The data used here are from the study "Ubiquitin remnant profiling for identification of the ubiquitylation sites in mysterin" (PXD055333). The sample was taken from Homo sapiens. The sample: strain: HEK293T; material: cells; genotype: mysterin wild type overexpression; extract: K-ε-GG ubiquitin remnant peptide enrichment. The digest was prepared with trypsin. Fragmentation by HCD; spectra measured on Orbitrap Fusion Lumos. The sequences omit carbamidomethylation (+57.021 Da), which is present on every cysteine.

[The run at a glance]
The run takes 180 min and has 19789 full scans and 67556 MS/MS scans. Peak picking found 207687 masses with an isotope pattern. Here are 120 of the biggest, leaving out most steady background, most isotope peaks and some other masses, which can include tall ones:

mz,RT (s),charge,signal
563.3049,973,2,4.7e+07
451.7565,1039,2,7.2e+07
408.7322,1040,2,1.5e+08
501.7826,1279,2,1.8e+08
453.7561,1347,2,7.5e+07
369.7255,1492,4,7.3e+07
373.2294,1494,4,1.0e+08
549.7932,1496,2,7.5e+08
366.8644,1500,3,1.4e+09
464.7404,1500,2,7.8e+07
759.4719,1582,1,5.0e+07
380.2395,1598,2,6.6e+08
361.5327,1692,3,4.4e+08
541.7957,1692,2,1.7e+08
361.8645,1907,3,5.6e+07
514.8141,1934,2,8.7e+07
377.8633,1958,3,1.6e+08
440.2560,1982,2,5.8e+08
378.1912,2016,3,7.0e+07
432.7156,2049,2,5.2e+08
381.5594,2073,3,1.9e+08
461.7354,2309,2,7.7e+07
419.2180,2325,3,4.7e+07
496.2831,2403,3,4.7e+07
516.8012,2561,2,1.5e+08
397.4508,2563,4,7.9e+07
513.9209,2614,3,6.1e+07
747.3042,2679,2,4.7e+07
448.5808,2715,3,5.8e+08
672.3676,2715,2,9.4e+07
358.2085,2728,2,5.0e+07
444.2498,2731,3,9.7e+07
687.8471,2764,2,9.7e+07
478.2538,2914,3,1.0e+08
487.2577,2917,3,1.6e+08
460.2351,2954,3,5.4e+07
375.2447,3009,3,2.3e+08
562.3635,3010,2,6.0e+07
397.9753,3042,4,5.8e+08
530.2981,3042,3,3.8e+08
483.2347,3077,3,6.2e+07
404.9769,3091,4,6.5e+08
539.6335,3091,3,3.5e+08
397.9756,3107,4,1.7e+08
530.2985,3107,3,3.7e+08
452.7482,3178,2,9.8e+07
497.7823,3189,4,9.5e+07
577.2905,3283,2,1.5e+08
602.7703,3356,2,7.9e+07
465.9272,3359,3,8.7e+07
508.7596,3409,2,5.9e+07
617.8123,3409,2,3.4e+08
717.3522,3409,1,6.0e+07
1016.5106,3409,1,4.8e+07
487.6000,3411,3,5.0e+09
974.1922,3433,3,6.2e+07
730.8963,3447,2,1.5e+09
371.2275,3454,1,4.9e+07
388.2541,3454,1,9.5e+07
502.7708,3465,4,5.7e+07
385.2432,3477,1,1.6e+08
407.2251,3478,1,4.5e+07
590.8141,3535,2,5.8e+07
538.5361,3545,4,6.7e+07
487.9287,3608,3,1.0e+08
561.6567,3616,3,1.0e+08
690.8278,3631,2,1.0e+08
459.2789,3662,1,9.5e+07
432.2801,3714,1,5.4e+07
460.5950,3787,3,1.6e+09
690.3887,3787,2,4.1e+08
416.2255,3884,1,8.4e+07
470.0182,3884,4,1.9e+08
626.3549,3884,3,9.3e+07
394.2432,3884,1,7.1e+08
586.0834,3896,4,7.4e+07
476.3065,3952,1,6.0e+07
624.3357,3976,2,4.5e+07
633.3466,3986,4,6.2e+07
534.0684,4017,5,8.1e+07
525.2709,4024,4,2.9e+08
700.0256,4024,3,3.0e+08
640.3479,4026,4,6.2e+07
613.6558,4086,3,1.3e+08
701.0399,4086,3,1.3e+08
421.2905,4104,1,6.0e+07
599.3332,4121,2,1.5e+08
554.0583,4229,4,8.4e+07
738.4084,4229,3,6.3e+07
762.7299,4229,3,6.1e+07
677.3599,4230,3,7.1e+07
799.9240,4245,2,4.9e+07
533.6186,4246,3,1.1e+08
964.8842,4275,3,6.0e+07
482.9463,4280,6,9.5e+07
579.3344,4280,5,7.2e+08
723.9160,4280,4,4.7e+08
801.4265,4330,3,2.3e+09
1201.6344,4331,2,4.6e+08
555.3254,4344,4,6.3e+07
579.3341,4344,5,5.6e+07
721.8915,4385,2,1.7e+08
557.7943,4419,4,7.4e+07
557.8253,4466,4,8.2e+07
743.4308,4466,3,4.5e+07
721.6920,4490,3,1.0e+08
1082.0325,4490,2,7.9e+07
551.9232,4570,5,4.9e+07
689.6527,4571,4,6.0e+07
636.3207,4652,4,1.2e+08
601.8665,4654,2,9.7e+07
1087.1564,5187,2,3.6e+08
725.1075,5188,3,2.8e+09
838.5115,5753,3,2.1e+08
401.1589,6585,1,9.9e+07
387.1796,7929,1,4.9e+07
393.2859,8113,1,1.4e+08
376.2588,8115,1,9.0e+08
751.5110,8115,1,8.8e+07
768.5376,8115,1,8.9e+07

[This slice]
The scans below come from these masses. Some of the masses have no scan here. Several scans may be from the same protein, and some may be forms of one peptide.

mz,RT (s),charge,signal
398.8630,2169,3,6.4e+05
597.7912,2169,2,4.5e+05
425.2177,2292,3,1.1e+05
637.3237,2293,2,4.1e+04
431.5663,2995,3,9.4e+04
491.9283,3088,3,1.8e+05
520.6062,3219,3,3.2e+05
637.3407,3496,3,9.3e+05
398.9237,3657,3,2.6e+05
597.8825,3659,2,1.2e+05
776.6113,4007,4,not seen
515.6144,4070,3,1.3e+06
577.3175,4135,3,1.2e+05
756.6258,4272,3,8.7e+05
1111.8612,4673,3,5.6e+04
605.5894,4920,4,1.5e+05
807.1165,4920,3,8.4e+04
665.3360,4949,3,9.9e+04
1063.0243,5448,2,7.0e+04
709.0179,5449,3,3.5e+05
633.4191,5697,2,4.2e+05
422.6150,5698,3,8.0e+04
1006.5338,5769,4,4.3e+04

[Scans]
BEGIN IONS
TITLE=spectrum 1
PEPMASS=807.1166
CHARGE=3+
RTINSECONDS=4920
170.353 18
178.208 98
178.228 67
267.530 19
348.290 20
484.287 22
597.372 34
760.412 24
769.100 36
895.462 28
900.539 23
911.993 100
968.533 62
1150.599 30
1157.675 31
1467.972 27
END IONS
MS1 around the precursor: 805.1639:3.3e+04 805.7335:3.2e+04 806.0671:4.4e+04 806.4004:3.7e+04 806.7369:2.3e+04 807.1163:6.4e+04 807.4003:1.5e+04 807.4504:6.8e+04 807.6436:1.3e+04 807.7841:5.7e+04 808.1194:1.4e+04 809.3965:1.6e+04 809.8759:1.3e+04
ID: LGAK(gg)LGFVSGLINQGKVEAFEK
Conf.: uncertain, 60%
From: V-type proton ATPase 116 kDa subunit a 2 (ATP6V0A2, Q9Y487), if the peptide is right
Annotation: 911.993 = y_17^2+, 968.533 = y_18^2+, 597.372 = b_5, 1157.675 = b_11, 760.412 = y_14^2+, 900.539 = b_8, 484.287 = b_4

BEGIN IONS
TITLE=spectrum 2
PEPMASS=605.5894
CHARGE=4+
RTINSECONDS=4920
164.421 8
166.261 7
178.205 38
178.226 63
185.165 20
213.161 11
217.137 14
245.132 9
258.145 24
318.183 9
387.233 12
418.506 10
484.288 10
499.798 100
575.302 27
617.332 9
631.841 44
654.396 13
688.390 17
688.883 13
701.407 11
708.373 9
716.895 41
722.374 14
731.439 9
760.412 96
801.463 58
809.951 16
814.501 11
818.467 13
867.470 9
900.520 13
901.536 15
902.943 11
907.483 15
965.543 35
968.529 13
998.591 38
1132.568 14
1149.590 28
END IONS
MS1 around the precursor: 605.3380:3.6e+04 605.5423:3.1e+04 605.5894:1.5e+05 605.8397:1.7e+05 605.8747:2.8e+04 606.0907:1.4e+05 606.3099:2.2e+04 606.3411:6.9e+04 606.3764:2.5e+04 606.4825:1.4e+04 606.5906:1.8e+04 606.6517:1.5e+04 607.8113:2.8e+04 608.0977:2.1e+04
ID: LGAK(gg)LGFVSGLINQGKVEAFEK
Conf.: probable, 90%
From: V-type proton ATPase 116 kDa subunit a 2 (ATP6V0A2, Q9Y487)
Annotation: 760.412 = y_14^2+, 801.463 = b_7, 631.841 = y_11^2+, 716.895 = y_13^2+, 1149.590 = y_10, 575.302 = y_10^2+, 258.145 = y_2-18, 688.390 = y_12^2+, 809.951 = y_15^2+, 907.483 = y_8, 1132.568 = y_10-17, 722.374 = y_6, 900.520 = b_8, 654.396 = b_6, 968.529 = y_18^2+, 484.288 = b_4, 318.183 = internal LGF, 708.373 = y_13-17^2+

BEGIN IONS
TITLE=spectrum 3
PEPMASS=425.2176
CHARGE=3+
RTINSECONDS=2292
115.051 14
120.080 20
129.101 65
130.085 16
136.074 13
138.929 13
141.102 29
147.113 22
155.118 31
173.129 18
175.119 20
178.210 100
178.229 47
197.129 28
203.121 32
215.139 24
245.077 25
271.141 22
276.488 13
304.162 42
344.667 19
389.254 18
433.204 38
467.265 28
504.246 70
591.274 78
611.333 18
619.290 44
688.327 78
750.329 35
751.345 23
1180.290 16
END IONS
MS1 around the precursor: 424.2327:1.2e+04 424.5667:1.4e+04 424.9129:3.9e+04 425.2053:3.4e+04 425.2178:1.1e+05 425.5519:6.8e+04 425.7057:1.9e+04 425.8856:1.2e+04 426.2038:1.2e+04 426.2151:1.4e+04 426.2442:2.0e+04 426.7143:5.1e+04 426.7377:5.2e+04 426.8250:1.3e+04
ID: ELK(gg)TPSAEER
Conf.: secure, 99%
From: DDB1- and CUL4-associated factor 6 (DCAF6, Q58WW2)
Annotation: 591.274 = y_5, 688.327 = y_6, 504.246 = y_4, 304.162 = y_2, 433.204 = y_3, 467.265 = b_3-18, 215.139 = a_2, 175.119 = y_1, 344.667 = y_6^2+

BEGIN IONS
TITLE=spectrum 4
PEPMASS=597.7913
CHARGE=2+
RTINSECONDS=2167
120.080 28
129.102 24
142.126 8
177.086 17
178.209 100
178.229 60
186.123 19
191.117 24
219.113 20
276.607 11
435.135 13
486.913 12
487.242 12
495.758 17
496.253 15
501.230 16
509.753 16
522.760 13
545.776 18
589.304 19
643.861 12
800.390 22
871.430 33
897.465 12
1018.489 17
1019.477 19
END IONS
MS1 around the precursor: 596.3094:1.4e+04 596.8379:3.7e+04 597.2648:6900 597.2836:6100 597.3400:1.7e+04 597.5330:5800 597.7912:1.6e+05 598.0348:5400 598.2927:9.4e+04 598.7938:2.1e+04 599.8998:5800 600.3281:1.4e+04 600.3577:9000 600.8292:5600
ID: GKEDAGK(gg)AFAS
Conf.: secure, 99%
From: Protein RER1 (RER1, O15258)
Annotation: 871.430 = b_8, 120.080 = immonium F, 800.390 = b_7, 186.123 = b_2, 1018.489 = b_9, 177.086 = y_2, 509.753 = b_9^2+, 501.230 = b_5

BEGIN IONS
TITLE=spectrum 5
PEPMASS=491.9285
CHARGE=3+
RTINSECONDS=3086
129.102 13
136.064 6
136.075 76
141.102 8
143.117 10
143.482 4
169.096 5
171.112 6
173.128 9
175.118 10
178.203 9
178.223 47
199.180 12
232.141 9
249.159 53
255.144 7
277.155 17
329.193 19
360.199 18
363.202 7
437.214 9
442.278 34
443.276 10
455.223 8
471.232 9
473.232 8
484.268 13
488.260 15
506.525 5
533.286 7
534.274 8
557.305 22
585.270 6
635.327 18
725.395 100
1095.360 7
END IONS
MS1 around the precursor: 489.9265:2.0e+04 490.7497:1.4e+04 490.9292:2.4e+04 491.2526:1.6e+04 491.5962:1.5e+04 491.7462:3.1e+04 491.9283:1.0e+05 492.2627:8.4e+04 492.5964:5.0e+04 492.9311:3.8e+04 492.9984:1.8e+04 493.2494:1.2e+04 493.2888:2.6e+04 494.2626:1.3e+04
ID: YLETK(gg)PADLGPR
Conf.: secure, 99%
From: tRNA-dihydrouridine(47) synthase [NAD(P)(+)]-like (DUS3L, Q96G46)
Annotation: 725.395 = y_7, 136.075 = immonium Y, 249.159 = a_2, 442.278 = y_4, 557.305 = y_5, 329.193 = y_3, 277.155 = b_2, 484.268 = y_8^2+, 175.118 = y_1, 143.117 = internal LG-28, 141.102 = internal PA-28, 473.232 = internal ETK(gg), 455.223 = internal ETK(gg)-18, 363.202 = y_7^2+, 255.144 = y_2-17, 171.112 = internal LG, 169.096 = internal PA

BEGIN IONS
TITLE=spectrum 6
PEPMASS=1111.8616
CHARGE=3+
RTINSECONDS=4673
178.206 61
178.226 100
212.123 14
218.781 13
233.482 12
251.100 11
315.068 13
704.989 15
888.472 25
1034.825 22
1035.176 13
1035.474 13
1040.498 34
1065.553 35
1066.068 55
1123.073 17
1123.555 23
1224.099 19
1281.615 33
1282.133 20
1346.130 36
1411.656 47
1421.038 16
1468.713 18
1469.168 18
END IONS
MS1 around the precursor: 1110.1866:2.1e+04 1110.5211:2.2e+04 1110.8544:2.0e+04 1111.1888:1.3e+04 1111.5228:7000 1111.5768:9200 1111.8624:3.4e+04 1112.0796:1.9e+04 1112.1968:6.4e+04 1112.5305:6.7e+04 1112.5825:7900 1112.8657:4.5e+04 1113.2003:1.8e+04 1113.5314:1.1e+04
ID: VDPSLMEDSDDGPSLPTK(gg)QNEEFRPFIR
Conf.: probable, 90%
From: Protein RER1 (RER1, O15258)
Annotation: 1411.656 = y_23^2+, 1346.130 = y_22^2+, 1065.553 = y_17^2+, 1040.498 = y_26^3+, 1281.615 = y_21^2+, 888.472 = y_13^2+, 1224.099 = y_20^2+, 1123.073 = y_18^2+

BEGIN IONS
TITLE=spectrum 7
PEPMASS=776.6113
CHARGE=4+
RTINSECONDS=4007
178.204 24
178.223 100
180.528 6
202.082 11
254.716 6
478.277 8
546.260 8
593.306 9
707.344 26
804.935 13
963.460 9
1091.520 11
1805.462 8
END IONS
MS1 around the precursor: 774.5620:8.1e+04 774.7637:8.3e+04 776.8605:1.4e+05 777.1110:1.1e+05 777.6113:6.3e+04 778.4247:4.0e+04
ID: SNSVEM(ox)DWVLK(gg)HTGPNSPDTANDGFVR
Conf.: uncertain, 60%
From: Heterogeneous nuclear ribonucleoprotein H2 (HNRNPH2, P55795), if the peptide is right
Annotation: 707.344 = y_6, 1091.520 = y_10, 202.082 = b_2, 963.460 = b_16^2+, 593.306 = y_5, 546.260 = y_10^2+, 478.277 = y_4

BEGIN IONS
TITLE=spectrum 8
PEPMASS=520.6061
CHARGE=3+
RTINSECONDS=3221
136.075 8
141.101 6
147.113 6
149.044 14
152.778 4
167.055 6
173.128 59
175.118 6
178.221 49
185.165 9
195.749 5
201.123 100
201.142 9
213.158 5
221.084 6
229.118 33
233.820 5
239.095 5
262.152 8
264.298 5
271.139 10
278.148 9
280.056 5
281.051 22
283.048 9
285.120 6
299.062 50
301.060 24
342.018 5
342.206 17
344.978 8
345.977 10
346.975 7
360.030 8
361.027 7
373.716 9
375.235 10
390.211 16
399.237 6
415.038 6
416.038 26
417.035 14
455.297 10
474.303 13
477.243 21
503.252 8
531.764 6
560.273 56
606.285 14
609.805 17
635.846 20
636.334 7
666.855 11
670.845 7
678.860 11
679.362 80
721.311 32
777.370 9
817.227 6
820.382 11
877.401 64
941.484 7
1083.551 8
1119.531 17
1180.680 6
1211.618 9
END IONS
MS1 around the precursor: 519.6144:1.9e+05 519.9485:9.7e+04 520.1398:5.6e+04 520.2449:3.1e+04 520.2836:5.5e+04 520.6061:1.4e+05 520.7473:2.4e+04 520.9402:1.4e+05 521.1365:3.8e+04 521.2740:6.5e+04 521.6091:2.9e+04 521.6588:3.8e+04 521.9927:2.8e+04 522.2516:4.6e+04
ID: DILVK(gg)GVDESGASR
Conf.: secure, 99%
From: Heat shock 70 kDa protein 14 (HSPA14, Q0VDF9)
Annotation: 201.123 = a_2, 877.401 = y_9, 560.273 = y_10^2+, 229.118 = b_2, 721.311 = y_7, 477.243 = y_5, 342.206 = b_3, 1119.531 = y_10, 609.805 = y_11^2+, 390.211 = y_4, 606.285 = y_6, 820.382 = y_8, 455.297 = internal LVK(gg), 262.152 = y_2, 1083.551 = b_9, 175.118 = y_1, 399.237 = internal VK(gg)G

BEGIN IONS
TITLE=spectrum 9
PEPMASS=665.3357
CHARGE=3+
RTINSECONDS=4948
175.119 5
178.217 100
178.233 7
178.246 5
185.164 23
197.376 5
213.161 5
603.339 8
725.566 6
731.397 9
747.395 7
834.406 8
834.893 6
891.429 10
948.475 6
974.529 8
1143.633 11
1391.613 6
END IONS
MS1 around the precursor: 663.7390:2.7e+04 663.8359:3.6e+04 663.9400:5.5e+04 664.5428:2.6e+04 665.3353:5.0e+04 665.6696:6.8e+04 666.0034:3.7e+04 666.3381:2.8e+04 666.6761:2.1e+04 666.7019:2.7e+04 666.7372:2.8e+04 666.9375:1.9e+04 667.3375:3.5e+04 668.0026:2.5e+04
ID: VLDSFCEGLK(gg)QLDDLK
Conf.: probable, 90%
From: Hemoglobin fetal subunit beta (P02081, Bos taurus) (or a close relative), a common contaminant
Annotation: 185.164 = a_2, 1143.633 = y_9, 891.429 = y_14^2+, 731.397 = y_6, 603.339 = y_5, 213.161 = b_2

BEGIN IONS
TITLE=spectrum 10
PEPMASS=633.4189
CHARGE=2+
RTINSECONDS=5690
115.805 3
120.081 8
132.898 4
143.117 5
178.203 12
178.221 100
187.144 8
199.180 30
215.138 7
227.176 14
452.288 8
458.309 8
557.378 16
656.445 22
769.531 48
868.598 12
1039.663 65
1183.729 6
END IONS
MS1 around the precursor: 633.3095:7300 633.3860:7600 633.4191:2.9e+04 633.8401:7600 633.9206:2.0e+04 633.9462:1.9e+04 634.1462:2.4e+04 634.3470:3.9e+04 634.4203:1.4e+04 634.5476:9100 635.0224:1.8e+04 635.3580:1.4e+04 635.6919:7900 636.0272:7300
ID: LLGNVLVVVLAR
Conf.: secure, 99%
From: Hemoglobin fetal subunit beta (P02081, Bos taurus) (or a close relative), a common contaminant
Annotation: 1039.663 = y_10, 769.531 = y_7, 199.180 = a_2, 656.445 = y_6, 557.378 = y_5, 227.176 = b_2, 868.598 = y_8, 458.309 = y_4

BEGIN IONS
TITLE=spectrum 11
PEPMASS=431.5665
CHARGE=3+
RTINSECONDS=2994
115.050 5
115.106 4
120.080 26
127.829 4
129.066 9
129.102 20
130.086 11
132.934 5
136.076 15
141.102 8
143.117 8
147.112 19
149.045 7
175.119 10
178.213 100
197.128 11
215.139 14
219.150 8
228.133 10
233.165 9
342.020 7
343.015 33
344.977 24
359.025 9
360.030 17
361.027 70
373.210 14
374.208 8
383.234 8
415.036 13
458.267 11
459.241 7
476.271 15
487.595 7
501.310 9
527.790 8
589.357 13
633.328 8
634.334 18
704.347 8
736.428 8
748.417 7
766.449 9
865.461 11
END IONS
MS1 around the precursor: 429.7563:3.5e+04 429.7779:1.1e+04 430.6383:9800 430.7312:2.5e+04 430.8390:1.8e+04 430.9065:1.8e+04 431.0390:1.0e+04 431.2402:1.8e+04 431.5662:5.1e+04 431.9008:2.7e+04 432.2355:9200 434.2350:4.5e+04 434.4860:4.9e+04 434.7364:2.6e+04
ID: AGGK(gg)EFLETVK
Conf.: secure, 99%
From: Core histone macro-H2A.2 (MACROH2A2, Q9P0M6)
Annotation: 120.080 = immonium F, 129.102 = y_1-18, 147.112 = y_1, 476.271 = y_4, 589.357 = y_5, 865.461 = y_7, 458.267 = y_4-18, 130.086 = y_1-17, 129.066 = b_2, 736.428 = y_6, 704.347 = b_6, 459.241 = y_4-17

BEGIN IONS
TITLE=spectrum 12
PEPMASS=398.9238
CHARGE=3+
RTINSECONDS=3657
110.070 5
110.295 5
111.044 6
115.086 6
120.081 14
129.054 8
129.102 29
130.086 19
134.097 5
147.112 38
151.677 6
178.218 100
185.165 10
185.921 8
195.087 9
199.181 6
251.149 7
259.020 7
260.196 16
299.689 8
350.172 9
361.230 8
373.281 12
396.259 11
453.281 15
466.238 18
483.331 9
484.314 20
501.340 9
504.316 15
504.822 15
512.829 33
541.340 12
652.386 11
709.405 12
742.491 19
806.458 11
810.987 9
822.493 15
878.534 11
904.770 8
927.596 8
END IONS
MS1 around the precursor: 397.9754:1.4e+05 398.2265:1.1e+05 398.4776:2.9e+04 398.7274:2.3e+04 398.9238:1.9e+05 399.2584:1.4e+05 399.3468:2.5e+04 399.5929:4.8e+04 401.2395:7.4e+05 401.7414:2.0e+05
ID: IPK(gg)LQQLIK
Conf.: secure, 99%
From: Heat shock 70 kDa protein 14 (HSPA14, Q0VDF9)
Annotation: 147.112 = y_1, 129.102 = y_1-18, 484.314 = y_4-17, 130.086 = y_1-17, 742.491 = y_6, 260.196 = y_2, 453.281 = b_3, 822.493 = b_6, 373.281 = y_3, 541.340 = y_8^2+, 483.331 = y_4-18, 501.340 = y_4, 361.230 = y_8^3+

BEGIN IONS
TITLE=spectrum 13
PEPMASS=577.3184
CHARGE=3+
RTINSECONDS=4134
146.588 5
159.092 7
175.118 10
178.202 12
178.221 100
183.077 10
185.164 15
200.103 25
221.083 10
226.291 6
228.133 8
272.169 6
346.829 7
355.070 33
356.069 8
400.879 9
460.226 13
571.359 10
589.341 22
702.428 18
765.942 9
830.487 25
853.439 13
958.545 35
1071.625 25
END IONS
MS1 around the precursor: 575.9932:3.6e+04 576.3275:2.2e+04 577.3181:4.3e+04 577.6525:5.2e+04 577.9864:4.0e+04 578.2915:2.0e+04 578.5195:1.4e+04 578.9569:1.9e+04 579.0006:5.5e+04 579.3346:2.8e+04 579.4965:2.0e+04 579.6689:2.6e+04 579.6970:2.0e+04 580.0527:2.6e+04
ID: AQMTNILQQIK(gg)TAR
Conf.: secure, 99%
From: RING finger protein 214 (RNF214, Q8ND24)
Annotation: 958.545 = y_7, 200.103 = b_2, 1071.625 = y_8, 830.487 = y_6, 589.341 = y_4, 702.428 = y_5, 183.077 = b_2-17, 175.118 = y_1

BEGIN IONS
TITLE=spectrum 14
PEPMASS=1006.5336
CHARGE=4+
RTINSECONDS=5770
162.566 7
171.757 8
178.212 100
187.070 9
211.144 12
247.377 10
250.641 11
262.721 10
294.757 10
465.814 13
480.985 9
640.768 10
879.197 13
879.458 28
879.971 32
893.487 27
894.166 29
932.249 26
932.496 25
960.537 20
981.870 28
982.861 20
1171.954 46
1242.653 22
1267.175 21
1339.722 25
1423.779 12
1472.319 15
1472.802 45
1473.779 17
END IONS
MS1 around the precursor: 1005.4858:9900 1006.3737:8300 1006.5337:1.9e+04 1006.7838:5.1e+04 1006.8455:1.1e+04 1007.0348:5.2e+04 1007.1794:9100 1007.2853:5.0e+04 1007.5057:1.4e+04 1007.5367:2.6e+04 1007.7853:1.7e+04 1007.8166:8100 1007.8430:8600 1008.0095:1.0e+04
ID: ADIPLPEGEASPPAPPLK(gg)QVLEM(ox)QEQLQKLEVELR
Conf.: uncertain, 40%
Also possible: ADIPLPEGEASPPAPPLKQVLEM(ox)QEQLQK(gg)LEVELR (outside chance, 20%)
From: V-type proton ATPase 116 kDa subunit a 2 (ATP6V0A2, Q9Y487), if the peptide is right
Annotation, assuming the first: 1171.954 = y_30^3+, 981.870 = y_24^3+, 893.487 = y_21^3+, 1339.722 = y_21^2+, 1242.653 = y_19^2+, 1472.319 = y_24^2+, 1423.779 = y_23^2+, 187.070 = b_2

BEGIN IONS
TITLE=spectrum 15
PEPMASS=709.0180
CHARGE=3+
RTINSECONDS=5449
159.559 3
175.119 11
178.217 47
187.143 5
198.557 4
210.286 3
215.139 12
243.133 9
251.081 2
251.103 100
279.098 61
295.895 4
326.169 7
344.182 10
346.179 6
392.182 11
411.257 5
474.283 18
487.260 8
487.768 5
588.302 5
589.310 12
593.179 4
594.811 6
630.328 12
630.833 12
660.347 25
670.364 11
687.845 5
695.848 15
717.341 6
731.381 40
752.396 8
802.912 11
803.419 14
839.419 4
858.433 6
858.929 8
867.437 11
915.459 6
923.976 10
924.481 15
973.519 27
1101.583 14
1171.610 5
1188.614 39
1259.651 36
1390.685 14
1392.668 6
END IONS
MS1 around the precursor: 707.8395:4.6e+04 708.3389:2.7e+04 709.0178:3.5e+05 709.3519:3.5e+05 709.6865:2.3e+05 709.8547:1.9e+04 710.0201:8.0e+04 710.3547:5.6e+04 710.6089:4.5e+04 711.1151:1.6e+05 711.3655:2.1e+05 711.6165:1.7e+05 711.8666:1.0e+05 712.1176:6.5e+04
ID: DYLETLMASQK(gg)AADWIR
Conf.: secure, 99%
From: tRNA-dihydrouridine(47) synthase [NAD(P)(+)]-like (DUS3L, Q96G46)
Annotation: 251.103 = a_2, 279.098 = b_2, 731.381 = y_6, 1188.614 = y_9, 1259.651 = y_10, 973.519 = y_7, 660.347 = y_5, 474.283 = y_3, 695.848 = y_11^2+, 924.481 = y_15^2+ isotope, 803.419 = y_13^2+ isotope, 1390.685 = y_11, 1101.583 = y_8, 215.139 = internal TL, 589.310 = y_4, 630.833 = y_10^2+ isotope, 630.328 = y_10^2+, 867.437 = y_14^2+, 392.182 = b_3, 802.912 = y_13^2+, 175.119 = y_1, 923.976 = y_15^2+, 344.182 = internal LET, 243.133 = internal LE, 858.929 = y_14-17^2+, 487.260 = y_7^2+, 752.396 = y_12^2+, 326.169 = internal LET-18, 594.811 = y_9^2+, 346.179 = internal TLM, 717.341 = b_6-18, 915.459 = y_15-17^2+, 858.433 = y_14-18^2+, 187.143 = internal TL-28

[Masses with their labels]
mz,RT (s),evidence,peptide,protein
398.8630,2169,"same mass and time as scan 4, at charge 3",GKEDAGK(gg)AFAS,RER1
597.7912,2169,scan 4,GKEDAGK(gg)AFAS,RER1
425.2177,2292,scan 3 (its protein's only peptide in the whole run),ELK(gg)TPSAEER,DCAF6 (rests on one peptide)
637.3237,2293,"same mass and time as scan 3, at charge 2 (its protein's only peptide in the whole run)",ELK(gg)TPSAEER,DCAF6 (rests on one peptide)
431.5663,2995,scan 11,AGGK(gg)EFLETVK,MACROH2A2
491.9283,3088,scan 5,YLETK(gg)PADLGPR,DUS3L
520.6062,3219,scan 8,DILVK(gg)GVDESGASR,HSPA14
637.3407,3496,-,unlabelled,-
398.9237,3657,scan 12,IPK(gg)LQQLIK,HSPA14
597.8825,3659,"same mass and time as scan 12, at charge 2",IPK(gg)LQQLIK,HSPA14
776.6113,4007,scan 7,SNSVEM(ox)DWVLK(gg)HTGPNSPDTANDGFVR (uncertain),"HNRNPH2, if the peptide is right"
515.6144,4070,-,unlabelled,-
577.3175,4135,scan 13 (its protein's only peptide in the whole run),AQMTNILQQIK(gg)TAR,RNF214 (rests on one peptide)
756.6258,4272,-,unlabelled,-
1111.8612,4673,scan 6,VDPSLMEDSDDGPSLPTK(gg)QNEEFRPFIR,RER1
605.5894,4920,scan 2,LGAK(gg)LGFVSGLINQGKVEAFEK,ATP6V0A2
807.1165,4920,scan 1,LGAK(gg)LGFVSGLINQGKVEAFEK (uncertain),"ATP6V0A2, if the peptide is right"
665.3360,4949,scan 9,VLDSFCEGLK(gg)QLDDLK,"Hemoglobin fetal subunit beta (P02081) of Bos taurus (or a close relative), a contaminant"
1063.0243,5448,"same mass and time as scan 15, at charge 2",DYLETLMASQK(gg)AADWIR,DUS3L
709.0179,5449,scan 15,DYLETLMASQK(gg)AADWIR,DUS3L
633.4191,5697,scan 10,LLGNVLVVVLAR,"Hemoglobin fetal subunit beta (P02081) of Bos taurus (or a close relative), a contaminant"
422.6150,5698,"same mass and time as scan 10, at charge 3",LLGNVLVVVLAR,"Hemoglobin fetal subunit beta (P02081) of Bos taurus (or a close relative), a contaminant"
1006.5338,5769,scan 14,ADIPLPEGEASPPAPPLK(gg)QVLEM(ox)QEQLQKLEVELR (only a guess),"ATP6V0A2, if the peptide is right"

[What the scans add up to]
- Scans 4 and 6: 2 peptides of Protein RER1 (RER1, O15258). These scans cover residues 87-114 and 186-196 of its 196 residues.
- Scans 5 and 15: 2 peptides of tRNA-dihydrouridine(47) synthase [NAD(P)(+)]-like (DUS3L, Q96G46). These scans cover residues 150-161 and 609-625 of its 650 residues.
- Scans 8 and 12: 2 peptides of Heat shock 70 kDa protein 14 (HSPA14, Q0VDF9). These scans cover residues 341-349 and 398-411 of its 509 residues.
- Scans 9 and 10: 2 peptides of Hemoglobin fetal subunit beta (P02081, Bos taurus), a common contaminant. These scans cover residues 66-81 and 104-115 of its 145 residues.